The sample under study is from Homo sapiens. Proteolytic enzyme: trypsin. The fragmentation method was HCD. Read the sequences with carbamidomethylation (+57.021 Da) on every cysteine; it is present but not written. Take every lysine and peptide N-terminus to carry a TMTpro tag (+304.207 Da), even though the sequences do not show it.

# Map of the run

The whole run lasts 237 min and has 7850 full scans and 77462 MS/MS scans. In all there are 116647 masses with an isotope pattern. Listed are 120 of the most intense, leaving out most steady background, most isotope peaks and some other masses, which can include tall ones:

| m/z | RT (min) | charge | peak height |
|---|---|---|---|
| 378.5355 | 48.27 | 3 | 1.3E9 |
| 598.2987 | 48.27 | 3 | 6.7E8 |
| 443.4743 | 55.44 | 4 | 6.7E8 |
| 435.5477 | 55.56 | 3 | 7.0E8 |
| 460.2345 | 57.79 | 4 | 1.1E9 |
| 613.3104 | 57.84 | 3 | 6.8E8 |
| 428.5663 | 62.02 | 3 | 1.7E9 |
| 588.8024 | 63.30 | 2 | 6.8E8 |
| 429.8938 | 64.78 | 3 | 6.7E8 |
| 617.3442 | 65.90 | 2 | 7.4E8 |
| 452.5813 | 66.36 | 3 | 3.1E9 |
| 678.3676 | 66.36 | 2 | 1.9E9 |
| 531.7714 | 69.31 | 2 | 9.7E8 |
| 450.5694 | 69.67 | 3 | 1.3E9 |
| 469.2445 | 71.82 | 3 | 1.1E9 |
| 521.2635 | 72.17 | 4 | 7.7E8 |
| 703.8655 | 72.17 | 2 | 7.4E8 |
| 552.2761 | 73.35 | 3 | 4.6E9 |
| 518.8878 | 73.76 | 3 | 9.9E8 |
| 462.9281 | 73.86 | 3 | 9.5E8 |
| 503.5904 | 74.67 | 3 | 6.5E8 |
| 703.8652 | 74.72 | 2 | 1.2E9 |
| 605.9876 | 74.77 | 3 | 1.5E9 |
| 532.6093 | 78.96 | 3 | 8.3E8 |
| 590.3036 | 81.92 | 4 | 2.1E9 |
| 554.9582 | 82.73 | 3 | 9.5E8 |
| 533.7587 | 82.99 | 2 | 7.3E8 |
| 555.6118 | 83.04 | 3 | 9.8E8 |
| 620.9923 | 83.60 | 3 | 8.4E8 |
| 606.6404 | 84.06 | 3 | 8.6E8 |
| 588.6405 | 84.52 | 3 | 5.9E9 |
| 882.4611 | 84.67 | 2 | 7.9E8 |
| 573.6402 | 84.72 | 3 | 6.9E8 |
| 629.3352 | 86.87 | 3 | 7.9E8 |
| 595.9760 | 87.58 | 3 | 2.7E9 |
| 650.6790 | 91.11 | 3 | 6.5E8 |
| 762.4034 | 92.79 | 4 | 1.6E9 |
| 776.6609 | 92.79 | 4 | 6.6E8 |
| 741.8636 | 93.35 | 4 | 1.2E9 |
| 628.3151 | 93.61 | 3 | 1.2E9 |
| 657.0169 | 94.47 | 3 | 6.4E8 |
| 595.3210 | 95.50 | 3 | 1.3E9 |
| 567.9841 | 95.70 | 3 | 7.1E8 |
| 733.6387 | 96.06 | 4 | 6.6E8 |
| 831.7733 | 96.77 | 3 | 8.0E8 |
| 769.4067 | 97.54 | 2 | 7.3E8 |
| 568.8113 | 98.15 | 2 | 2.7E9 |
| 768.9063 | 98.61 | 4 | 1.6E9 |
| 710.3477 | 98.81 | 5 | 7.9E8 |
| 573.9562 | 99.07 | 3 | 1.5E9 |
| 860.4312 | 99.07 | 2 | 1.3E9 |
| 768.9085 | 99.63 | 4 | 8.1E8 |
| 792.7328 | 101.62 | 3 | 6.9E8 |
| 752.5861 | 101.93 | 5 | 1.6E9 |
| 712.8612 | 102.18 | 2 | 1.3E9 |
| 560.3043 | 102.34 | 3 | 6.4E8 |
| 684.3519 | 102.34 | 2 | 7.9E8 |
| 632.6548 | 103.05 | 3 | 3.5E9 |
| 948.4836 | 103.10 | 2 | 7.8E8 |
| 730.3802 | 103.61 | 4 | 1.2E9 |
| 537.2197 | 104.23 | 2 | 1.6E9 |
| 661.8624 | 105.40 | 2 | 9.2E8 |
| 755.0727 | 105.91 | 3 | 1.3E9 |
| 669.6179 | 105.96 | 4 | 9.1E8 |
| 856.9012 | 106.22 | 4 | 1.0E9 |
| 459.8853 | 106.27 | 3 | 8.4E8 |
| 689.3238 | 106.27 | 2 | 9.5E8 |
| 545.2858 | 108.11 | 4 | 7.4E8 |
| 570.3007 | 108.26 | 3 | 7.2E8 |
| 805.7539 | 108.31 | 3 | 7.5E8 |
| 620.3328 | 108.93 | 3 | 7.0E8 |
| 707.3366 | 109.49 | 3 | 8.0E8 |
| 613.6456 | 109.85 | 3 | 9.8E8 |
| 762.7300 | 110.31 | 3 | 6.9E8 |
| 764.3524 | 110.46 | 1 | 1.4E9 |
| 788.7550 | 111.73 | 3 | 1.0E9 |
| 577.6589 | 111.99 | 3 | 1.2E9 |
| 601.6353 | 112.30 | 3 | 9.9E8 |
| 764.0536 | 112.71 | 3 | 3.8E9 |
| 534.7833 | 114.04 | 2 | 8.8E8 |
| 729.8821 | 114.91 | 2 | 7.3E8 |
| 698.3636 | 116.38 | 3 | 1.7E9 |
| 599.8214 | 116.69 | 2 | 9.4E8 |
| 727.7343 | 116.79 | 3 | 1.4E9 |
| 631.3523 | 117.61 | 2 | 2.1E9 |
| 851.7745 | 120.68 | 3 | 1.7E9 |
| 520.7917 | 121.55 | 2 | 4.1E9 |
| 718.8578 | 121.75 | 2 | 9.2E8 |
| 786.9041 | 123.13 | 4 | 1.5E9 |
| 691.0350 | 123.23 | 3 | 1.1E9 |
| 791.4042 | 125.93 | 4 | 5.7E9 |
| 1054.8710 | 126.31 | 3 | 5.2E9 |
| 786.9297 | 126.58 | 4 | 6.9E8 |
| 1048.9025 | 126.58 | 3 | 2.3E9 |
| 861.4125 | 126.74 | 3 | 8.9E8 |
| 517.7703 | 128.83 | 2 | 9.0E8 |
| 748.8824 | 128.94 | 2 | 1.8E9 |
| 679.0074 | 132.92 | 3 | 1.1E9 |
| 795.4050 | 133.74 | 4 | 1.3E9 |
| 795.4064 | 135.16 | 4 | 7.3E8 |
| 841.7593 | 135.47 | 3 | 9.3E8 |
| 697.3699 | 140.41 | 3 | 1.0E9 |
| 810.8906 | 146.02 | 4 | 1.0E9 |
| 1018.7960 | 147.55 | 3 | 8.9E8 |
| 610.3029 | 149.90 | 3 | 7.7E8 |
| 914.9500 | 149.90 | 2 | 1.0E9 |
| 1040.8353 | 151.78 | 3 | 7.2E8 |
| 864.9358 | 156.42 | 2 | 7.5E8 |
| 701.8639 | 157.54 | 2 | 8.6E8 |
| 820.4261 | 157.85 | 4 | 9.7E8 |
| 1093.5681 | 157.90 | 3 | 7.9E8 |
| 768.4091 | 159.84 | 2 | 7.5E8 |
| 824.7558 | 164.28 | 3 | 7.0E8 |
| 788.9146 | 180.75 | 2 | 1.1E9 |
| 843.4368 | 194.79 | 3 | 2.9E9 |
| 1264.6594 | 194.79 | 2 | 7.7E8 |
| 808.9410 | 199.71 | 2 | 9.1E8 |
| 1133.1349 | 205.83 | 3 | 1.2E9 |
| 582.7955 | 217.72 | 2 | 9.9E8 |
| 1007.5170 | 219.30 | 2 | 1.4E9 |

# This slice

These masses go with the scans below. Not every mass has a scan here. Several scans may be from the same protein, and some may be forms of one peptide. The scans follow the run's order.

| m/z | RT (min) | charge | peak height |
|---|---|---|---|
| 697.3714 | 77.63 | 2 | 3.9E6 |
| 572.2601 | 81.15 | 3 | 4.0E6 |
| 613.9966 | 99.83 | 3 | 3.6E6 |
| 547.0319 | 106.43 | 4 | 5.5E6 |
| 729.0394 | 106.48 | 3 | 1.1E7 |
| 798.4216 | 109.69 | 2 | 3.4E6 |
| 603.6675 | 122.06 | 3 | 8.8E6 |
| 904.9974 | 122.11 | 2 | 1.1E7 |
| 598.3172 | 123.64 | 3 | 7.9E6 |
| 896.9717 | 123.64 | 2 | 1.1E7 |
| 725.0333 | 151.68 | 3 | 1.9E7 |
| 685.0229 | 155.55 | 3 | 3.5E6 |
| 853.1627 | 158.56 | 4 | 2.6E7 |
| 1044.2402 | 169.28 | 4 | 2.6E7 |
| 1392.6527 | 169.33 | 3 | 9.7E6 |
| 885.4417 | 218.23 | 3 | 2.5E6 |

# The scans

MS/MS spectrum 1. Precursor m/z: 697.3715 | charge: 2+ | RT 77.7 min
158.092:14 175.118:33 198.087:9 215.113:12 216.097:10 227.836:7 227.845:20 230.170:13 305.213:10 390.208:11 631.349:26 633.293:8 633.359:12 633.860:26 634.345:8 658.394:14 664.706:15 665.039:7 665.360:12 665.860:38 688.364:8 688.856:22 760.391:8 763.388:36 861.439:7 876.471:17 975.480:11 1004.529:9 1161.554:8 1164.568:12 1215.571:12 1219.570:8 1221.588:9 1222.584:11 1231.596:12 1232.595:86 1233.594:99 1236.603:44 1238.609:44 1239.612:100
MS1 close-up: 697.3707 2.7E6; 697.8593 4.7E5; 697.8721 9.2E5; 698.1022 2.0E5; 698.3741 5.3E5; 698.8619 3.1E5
Peptide call: NNTEIQSAGR - 99%
Source protein: Zinc finger protein ZPR1 (ZPR1, O75312)
Annotated peaks: 175.118 [y1+] | 390.208 [y4+] | 631.349 [y6+] | 760.391 [y7+] | 861.439 [y8+] | 975.480 [y9+] | 634.345 [b3+] | 763.388 [b4+] | 876.471 [b5+] | 1004.529 [b6+] | 158.092 [y1-NH3+] | 215.113 [y2-NH3+] | 688.364 [prec-H2O++] | 688.856 [prec-NH3++] | 198.087 [int SAG-H2O] | 216.097 [int SAG] | 305.213 [tag ion]

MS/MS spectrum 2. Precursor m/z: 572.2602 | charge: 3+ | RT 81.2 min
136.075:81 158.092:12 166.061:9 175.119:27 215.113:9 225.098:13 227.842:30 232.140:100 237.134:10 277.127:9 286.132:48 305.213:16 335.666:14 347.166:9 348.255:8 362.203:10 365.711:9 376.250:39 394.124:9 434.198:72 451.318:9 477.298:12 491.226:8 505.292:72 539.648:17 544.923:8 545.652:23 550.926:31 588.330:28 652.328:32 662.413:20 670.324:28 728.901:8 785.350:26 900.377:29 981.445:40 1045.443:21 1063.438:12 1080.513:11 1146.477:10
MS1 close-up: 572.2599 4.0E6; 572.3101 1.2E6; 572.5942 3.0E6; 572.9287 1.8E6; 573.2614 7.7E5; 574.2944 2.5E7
Peptide call: AEM[Oxidation]YDDVHSDGR - 99%
Source protein: SURP and G-patch domain-containing protein 2 (SUGP2, Q8IX01)
Annotated peaks: 175.119 [y1+] | 232.140 [y2+] | 347.166 [y3+] | 434.198 [y4+] | 286.132 [y5++] | 670.324 [y6+] | 335.666 [y6++] | 785.350 [y7+] | 900.377 [y8+] | 1063.438 [y9+] | 376.250 [b1+] | 505.292 [b2+] | 652.328 [b3+] | 1045.443 [b6+] | 158.092 [y1-NH3+] | 215.113 [y2-NH3+] | 277.127 [y5-H2O++] | 1146.477 [y10-CH4SO+] | 588.330 [b3-CH4SO+] | 981.445 [b6-CH4SO+] | 1080.513 [b7-CH4SO+] | 348.255 [a1+] | 477.298 [a2+] | 550.926 [prec-CH4SO+++] | 225.098 [int HS] | 237.134 [int VH] | 394.124 [int YDD] | 136.075 [immonium Y] | 305.213 [tag ion]

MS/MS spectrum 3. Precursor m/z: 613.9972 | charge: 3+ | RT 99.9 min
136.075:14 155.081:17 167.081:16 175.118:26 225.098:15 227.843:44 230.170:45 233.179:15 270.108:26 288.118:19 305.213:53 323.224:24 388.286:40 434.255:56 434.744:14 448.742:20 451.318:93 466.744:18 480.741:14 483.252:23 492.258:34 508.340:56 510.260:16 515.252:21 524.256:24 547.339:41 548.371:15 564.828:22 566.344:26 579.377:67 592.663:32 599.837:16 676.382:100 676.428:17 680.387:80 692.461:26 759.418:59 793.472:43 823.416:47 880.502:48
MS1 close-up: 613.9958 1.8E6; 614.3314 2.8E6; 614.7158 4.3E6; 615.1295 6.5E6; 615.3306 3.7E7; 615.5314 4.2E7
Peptide call: EIEM[Oxidation]HSINDK - 99%
Source protein: 3-ketodihydrosphingosine reductase (KDSR, Q06136)
Annotated peaks: 451.318 [y1+] | 566.344 [y2+] | 680.387 [y3+] | 793.472 [y4+] | 880.502 [y5+] | 434.255 [b1+] | 547.339 [b2+] | 676.382 [b3+] | 823.416 [b4+] | 480.741 [b5++] | 524.256 [b6++] | 759.418 [b4-CH4SO+] | 515.252 [b6-H2O++] | 592.663 [prec-CH4SO+++] | 225.098 [int HS] | 305.213 [tag ion]

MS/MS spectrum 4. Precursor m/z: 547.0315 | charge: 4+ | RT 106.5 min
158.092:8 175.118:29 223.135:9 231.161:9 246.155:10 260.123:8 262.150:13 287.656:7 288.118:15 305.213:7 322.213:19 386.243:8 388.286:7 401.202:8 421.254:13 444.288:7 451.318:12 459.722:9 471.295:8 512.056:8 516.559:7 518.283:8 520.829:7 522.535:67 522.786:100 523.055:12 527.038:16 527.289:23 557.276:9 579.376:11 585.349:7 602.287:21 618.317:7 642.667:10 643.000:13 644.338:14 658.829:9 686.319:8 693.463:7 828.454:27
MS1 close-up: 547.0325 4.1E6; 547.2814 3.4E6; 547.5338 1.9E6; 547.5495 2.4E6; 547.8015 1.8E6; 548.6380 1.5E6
Peptide call: RLS[Phospho]QIGVENTEENRR - 99%
Source protein: Fructose-bisphosphate aldolase C (ALDOC, P09972)
Annotated peaks: 175.118 [y1+] | 223.135 [y3++] | 287.656 [y4++] | 459.722 [y7++] | 602.287 [y10++] | 658.829 [y11++] | 231.161 [b1++] | 158.092 [y1-NH3+] | 557.276 [y4-NH3+] | 686.319 [y5-NH3+] | 322.213 [b3-H3PO4++] | 386.243 [b4-H3PO4++] | 471.295 [b6-H3PO4++] | 520.829 [b7-H3PO4++] | 585.349 [b8-H3PO4++] | 522.535 [prec-H3PO4++++] | 305.213 [tag ion] | 522.786 [prec-H3PO4++++ 13C]

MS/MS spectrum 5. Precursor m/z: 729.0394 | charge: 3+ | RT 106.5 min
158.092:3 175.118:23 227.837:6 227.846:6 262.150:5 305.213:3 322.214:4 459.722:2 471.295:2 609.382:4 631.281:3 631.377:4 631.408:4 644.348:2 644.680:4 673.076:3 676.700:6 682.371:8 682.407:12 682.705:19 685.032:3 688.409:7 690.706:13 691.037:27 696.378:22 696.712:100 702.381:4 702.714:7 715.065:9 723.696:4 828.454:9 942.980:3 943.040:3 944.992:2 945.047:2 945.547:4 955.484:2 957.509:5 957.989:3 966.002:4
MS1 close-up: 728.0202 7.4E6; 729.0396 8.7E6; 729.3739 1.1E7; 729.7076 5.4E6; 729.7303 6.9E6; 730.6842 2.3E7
Peptide call: RLS[Phospho]QIGVENTEENRR - 90%
Source protein: Fructose-bisphosphate aldolase C (ALDOC, P09972)
Annotated peaks: 175.118 [y1+] | 459.722 [y7++] | 158.092 [y1-NH3+] | 322.214 [b3-H3PO4++] | 471.295 [b6-H3PO4++] | 696.378 [prec-H3PO4+++] | 305.213 [tag ion]

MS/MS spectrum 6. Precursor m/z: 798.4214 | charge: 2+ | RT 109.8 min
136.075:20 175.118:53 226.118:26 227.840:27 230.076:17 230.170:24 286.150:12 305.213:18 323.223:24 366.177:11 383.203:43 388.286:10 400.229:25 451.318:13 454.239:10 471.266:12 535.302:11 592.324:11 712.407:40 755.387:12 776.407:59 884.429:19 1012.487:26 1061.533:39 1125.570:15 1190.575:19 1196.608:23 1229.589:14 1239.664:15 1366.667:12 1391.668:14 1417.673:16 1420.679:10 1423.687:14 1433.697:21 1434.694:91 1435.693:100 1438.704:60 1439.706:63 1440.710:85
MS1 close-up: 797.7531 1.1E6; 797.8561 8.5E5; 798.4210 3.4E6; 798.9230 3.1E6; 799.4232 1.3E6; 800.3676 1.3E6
Peptide call: TEGYEAGLAPQR - 99%
Source protein: Zinc finger protein ZPR1 (ZPR1, O75312)
Annotated peaks: 175.118 [y1+] | 400.229 [y3+] | 471.266 [y4+] | 712.407 [y7+] | 1061.533 [y10+] | 1190.575 [y11+] | 535.302 [b2+] | 592.324 [b3+] | 755.387 [b4+] | 884.429 [b5+] | 1012.487 [b7+] | 1125.570 [b8+] | 1196.608 [b9+] | 286.150 [y2-NH3+] | 383.203 [y3-NH3+] | 454.239 [y4-NH3+] | 136.075 [immonium Y] | 305.213 [tag ion]

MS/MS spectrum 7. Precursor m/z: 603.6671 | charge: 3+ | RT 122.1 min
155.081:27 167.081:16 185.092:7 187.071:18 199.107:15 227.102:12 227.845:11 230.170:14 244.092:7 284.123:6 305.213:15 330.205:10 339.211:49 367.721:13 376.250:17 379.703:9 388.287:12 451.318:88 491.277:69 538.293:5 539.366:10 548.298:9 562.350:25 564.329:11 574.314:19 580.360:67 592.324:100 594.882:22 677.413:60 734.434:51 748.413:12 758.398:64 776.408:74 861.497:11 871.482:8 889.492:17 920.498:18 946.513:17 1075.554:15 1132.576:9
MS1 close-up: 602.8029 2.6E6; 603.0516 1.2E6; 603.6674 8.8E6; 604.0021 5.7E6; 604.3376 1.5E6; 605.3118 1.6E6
Peptide call: ADTPSLGEGPEK - 99%
Source protein: Syntaxin-binding protein 2 (STXBP2, Q15833)
Annotated peaks: 451.318 [y1+] | 580.360 [y2+] | 677.413 [y3+] | 339.211 [y3++] | 734.434 [y4+] | 367.721 [y4++] | 920.498 [y6+] | 376.250 [b1+] | 491.277 [b2+] | 592.324 [b3+] | 776.408 [b5+] | 889.492 [b6+] | 946.513 [b7+] | 1075.554 [b8+] | 1132.576 [b9+] | 562.350 [y2-H2O+] | 330.205 [y3-H2O++] | 574.314 [b3-H2O+] | 758.398 [b5-H2O+] | 871.482 [b6-H2O+] | 564.329 [a3+] | 748.413 [a5+] | 861.497 [a6+] | 155.081 [int GP] | 167.081 [int PS-H2O] | 185.092 [int PS] | 187.071 [int GE] | 199.107 [int TP] | 227.102 [int PE] | 244.092 [int GEG] | 284.123 [int EGP] | 305.213 [tag ion]

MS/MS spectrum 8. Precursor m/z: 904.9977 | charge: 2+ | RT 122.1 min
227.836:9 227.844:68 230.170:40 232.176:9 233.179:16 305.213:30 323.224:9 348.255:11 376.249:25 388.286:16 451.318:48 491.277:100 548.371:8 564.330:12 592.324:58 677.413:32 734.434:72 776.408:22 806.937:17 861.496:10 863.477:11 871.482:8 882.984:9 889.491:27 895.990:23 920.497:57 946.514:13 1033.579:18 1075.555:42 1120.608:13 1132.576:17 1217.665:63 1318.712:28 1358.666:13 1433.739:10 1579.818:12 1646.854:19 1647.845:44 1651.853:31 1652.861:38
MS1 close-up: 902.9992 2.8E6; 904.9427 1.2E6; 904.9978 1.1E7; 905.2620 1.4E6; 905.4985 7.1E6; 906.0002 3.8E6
The same neutral mass as scan 7, at another charge and at about the same time. The peaks in common include scan 7's b6+, b7+, b8+, b9+, y1+, y3+, y4+ and y6+.
Peptide call: ADTPSLGEGPEK - 99%
Source protein: Syntaxin-binding protein 2 (STXBP2, Q15833)
Annotated peaks: 451.318 [y1+] | 677.413 [y3+] | 734.434 [y4+] | 863.477 [y5+] | 920.497 [y6+] | 1033.579 [y7+] | 1120.608 [y8+] | 1217.665 [y9+] | 1318.712 [y10+] | 1433.739 [y11+] | 376.249 [b1+] | 491.277 [b2+] | 592.324 [b3+] | 776.408 [b5+] | 889.491 [b6+] | 946.514 [b7+] | 1075.555 [b8+] | 1132.576 [b9+] | 1358.666 [b11+] | 871.482 [b6-H2O+] | 348.255 [a1+] | 564.330 [a3+] | 861.496 [a6+] | 895.990 [prec-H2O++] | 305.213 [tag ion]

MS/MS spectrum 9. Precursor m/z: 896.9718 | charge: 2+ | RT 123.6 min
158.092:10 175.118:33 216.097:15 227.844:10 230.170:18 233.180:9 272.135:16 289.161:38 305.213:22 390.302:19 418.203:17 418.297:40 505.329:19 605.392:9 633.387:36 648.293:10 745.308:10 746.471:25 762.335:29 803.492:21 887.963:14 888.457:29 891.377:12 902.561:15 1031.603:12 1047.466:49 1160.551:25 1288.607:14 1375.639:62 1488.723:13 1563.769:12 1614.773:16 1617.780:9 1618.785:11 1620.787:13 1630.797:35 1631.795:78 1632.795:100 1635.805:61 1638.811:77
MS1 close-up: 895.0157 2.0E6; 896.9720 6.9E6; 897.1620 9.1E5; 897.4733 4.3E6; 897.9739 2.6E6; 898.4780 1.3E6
Peptide call: LSQIGVENTEENR - 99%
Source protein: Fructose-bisphosphate aldolase C (ALDOC, P09972)
Annotated peaks: 175.118 [y1+] | 289.161 [y2+] | 418.203 [y3+] | 648.293 [y5+] | 762.335 [y6+] | 891.377 [y7+] | 1047.466 [y9+] | 1160.551 [y10+] | 1288.607 [y11+] | 1375.639 [y12+] | 418.297 [b1+] | 505.329 [b2+] | 633.387 [b3+] | 746.471 [b4+] | 803.492 [b5+] | 902.561 [b6+] | 1031.603 [b7+] | 158.092 [y1-NH3+] | 272.135 [y2-NH3+] | 745.308 [y6-NH3+] | 390.302 [a1+] | 605.392 [a3+] | 887.963 [prec-H2O++] | 888.457 [prec-NH3++] | 216.097 [int SQ] | 305.213 [tag ion]

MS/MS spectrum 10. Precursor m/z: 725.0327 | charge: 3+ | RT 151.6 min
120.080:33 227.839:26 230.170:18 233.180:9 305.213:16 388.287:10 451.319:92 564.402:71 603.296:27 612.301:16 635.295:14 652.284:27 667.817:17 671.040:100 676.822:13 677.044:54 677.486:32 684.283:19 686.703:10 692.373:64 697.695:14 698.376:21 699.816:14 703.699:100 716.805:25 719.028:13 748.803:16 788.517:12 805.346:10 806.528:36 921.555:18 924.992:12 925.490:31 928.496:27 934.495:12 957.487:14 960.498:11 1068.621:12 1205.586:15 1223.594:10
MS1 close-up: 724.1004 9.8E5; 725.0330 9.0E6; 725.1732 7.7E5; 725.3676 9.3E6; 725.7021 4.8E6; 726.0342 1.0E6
Peptide call: M[Oxidation]RSS[Phospho]ENFDELLK - 50%; M[Oxidation]RS[Phospho]SENFDELLK - 45%
Too few site-determining ions to place the modification firmly.
Source protein: Cellular retinoic acid-binding protein 1 (CRABP1, P29762)
Annotated peaks (best match): 451.319 [y1+] | 564.402 [y2+] | 677.486 [y3+] | 806.528 [y4+] | 921.555 [y5+] | 1068.621 [y6+] | 684.283 [b8++] | 748.803 [b9++] | 805.346 [b10++] | 788.517 [y4-H2O+] | 635.295 [b8-H3PO4++] | 699.816 [b9-H3PO4++] | 692.373 [prec-H3PO4+++] | 703.699 [prec-CH4SO+++] | 719.028 [prec-H2O+++] | 120.080 [immonium F] | 305.213 [tag ion]

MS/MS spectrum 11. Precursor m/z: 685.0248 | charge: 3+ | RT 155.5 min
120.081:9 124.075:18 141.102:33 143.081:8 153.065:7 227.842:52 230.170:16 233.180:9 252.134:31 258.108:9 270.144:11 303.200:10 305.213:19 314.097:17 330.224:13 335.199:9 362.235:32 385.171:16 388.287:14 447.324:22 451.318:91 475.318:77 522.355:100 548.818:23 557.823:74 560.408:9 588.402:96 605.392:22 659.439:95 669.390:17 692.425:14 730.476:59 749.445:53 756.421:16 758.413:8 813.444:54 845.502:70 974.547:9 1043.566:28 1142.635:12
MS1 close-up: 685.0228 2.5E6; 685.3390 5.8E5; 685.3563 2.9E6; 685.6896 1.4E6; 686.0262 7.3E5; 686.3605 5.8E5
Peptide call: GILAADES[Phospho]VGSM[Oxidation]AK - 99%
Source protein: Fructose-bisphosphate aldolase C (ALDOC, P09972)
Annotated peaks: 451.318 [y1+] | 522.355 [y2+] | 669.390 [y3+] | 335.199 [y3++] | 756.421 [y4+] | 813.444 [y5+] | 362.235 [b1+] | 475.318 [b2+] | 588.402 [b3+] | 659.439 [b4+] | 730.476 [b5+] | 845.502 [b6+] | 974.547 [b7+] | 605.392 [y3-CH4SO+] | 303.200 [y3-CH4SO++] | 692.425 [y4-CH4SO+] | 749.445 [y5-CH4SO+] | 1043.566 [b8-H3PO4+] | 1142.635 [b9-H3PO4+] | 447.324 [a2+] | 560.408 [a3+] | 143.081 [int AA] | 258.108 [int AAD] | 305.213 [tag ion]

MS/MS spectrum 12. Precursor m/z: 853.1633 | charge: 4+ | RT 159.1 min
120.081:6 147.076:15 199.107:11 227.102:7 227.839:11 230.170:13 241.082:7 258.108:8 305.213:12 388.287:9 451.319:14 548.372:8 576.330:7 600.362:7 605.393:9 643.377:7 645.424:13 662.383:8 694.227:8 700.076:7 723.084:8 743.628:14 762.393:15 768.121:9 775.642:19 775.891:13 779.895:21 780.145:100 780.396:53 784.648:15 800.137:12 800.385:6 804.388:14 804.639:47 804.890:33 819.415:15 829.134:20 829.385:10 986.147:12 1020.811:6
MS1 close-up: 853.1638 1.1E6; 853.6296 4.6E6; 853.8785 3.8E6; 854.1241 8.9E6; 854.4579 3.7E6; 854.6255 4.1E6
Peptide call: GPSSEGPEEEDGEGFSFKYS[Phospho]PGK - 45%; GPSSEGPEEEDGEGFSFKY[Phospho]SPGK - 10%
Too few site-determining ions to place the modification firmly.
Source protein: Matrix-remodeling-associated protein 7 (MXRA7, P84157), if the peptide is right
Annotated peaks (best match): 451.319 [y1+] | 605.393 [y3+] | 762.393 [b5+] | 819.415 [b6+] | 120.081 [immonium F] | 305.213 [tag ion]

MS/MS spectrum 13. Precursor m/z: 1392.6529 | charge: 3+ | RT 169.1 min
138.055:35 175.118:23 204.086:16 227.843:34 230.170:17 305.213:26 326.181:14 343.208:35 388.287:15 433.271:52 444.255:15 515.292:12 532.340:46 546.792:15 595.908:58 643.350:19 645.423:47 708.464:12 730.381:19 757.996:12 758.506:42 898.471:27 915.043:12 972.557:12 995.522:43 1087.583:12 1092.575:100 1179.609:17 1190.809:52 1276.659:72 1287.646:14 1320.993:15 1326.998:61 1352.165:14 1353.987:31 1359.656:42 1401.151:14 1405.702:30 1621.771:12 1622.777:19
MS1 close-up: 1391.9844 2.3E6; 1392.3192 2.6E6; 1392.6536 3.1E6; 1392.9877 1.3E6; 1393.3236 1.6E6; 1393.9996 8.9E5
Peptide call: QVLLKPQVS[Phospho]EDDDDS[Phospho]DTDEPSPPPASGAATPAR via the M+2 peak - 90%; QVLLKPQVSEDDDDS[Phospho]DT[Phospho]DEPSPPPASGAATPAR via the M+2 peak - 5%
Too few site-determining ions to place the modification firmly.
Source protein: MLX-interacting protein (MLXIP, Q9HAP2)
Annotated peaks (best match): 175.118 [y1+] | 343.208 [y3+] | 444.255 [y4+] | 515.292 [y5+] | 643.350 [y7+] | 730.381 [y8+] | 898.471 [y10+] | 995.522 [y11+] | 1092.575 [y12+] | 546.792 [y12++] | 1179.609 [y13+] | 1276.659 [y14+] | 1405.702 [y15+] | 1621.771 [y17+] | 433.271 [b1+] | 532.340 [b2+] | 645.423 [b3+] | 758.506 [b4+] | 1190.809 [b5+] | 595.908 [b5++] | 708.464 [b7++] | 757.996 [b8++] | 326.181 [y3-NH3+] | 305.213 [tag ion] | 1622.777 [y17+ 13C]

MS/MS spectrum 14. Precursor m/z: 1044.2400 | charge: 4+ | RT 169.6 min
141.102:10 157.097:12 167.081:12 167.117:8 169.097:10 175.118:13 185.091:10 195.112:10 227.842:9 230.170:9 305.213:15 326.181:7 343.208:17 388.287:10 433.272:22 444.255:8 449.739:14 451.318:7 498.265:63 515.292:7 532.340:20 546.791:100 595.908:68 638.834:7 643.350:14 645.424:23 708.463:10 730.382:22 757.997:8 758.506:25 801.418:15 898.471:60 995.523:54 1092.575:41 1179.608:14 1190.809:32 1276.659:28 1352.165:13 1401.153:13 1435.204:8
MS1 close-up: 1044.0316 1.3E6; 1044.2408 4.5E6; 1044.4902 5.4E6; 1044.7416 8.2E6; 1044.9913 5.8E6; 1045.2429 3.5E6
Peptide call: QVLLKPQVS[Phospho]EDDDDS[Phospho]DTDEPSPPPASGAATPAR - 45%; QVLLKPQVSEDDDDS[Phospho]DT[Phospho]DEPSPPPASGAATPAR - 30%; QVLLKPQVS[Phospho]EDDDDSDT[Phospho]DEPSPPPASGAATPAR - 25%
Too few site-determining ions to place the modification firmly.
Source protein: MLX-interacting protein (MLXIP, Q9HAP2)
Annotated peaks (best match): 175.118 [y1+] | 343.208 [y3+] | 444.255 [y4+] | 515.292 [y5+] | 643.350 [y7+] | 730.382 [y8+] | 801.418 [y9+] | 898.471 [y10+] | 449.739 [y10++] | 995.523 [y11+] | 498.265 [y11++] | 1092.575 [y12+] | 546.791 [y12++] | 1179.608 [y13+] | 1276.659 [y14+] | 638.834 [y14++] | 433.272 [b1+] | 532.340 [b2+] | 645.424 [b3+] | 758.506 [b4+] | 1190.809 [b5+] | 595.908 [b5++] | 708.463 [b7++] | 757.997 [b8++] | 326.181 [y3-NH3+] | 141.102 [int PA-CO] | 157.097 [int PS-CO] | 167.081 [int PS-H2O] | 167.117 [int PP-CO] | 169.097 [int PA] | 185.091 [int PS] | 195.112 [int PP] | 305.213 [tag ion]

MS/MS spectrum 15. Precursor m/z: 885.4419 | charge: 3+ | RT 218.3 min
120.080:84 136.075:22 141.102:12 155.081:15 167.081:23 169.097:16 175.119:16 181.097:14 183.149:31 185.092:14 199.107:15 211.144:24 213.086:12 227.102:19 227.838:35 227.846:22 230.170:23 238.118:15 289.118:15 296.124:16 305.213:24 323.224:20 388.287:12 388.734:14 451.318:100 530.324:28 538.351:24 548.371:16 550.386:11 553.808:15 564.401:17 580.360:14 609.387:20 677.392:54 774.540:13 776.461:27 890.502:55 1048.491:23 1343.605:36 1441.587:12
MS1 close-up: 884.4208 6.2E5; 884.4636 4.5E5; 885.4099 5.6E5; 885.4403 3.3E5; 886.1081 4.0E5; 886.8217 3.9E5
Peptide call: GPAFVNPLIPES[Phospho]PEEEELFR - 90%
Source protein: Acyl-coenzyme A thioesterase 9, mitochondrial (ACOT9, Q9Y305)
Annotated peaks: 175.119 [y1+] | 1048.491 [y8+] | 1441.587 [y11+] | 530.324 [b3+] | 677.392 [b4+] | 776.461 [b5+] | 890.502 [b6+] | 1343.605 [y11-H3PO4+] | 120.080 [immonium F] | 305.213 [tag ion]

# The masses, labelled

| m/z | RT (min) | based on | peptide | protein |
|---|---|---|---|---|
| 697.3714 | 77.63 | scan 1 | NNTEIQSAGR | ZPR1 |
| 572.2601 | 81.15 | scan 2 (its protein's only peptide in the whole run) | AEM[Oxidation]YDDVHSDGR | SUGP2 (rests on one peptide) |
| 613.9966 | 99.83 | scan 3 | EIEM[Oxidation]HSINDK | KDSR |
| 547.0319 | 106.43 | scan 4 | RLS[Phospho]QIGVENTEENRR | ALDOC |
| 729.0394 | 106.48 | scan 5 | RLS[Phospho]QIGVENTEENRR | ALDOC |
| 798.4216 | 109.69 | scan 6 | TEGYEAGLAPQR | ZPR1 |
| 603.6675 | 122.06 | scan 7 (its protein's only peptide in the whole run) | ADTPSLGEGPEK | STXBP2 (rests on one peptide) |
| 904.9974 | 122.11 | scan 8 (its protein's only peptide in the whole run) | ADTPSLGEGPEK | STXBP2 (rests on one peptide) |
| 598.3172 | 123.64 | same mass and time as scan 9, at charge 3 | LSQIGVENTEENR | ALDOC |
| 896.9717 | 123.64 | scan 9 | LSQIGVENTEENR | ALDOC |
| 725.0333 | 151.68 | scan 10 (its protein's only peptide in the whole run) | M[Oxidation]RSS[Phospho]ENFDELLK (site uncertain) | CRABP1 (rests on one peptide) |
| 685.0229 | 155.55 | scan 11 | GILAADES[Phospho]VGSM[Oxidation]AK | ALDOC |
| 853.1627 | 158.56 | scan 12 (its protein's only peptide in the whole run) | GPSSEGPEEEDGEGFSFKYS[Phospho]PGK (only a guess) | MXRA7, if the peptide is right (rests on one peptide) |
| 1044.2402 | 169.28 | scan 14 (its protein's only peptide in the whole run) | QVLLKPQVS[Phospho]EDDDDS[Phospho]DTDEPSPPPASGAATPAR (site uncertain) | MLXIP (rests on one peptide) |
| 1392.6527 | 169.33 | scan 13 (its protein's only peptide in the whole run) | QVLLKPQVS[Phospho]EDDDDS[Phospho]DTDEPSPPPASGAATPAR via the M+2 peak (site uncertain) | MLXIP (rests on one peptide) |
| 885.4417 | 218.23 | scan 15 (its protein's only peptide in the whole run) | GPAFVNPLIPES[Phospho]PEEEELFR | ACOT9 (rests on one peptide) |

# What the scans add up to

- Scans 1 and 6: 2 peptides of Zinc finger protein ZPR1 (ZPR1, O75312). These scans cover residues 86-95 and 448-459 of its 459 residues.
- Scans 4, 5, 9 and 11: 3 peptides of Fructose-bisphosphate aldolase C (ALDOC, P09972). These scans cover residues 29-57 of its 364 residues.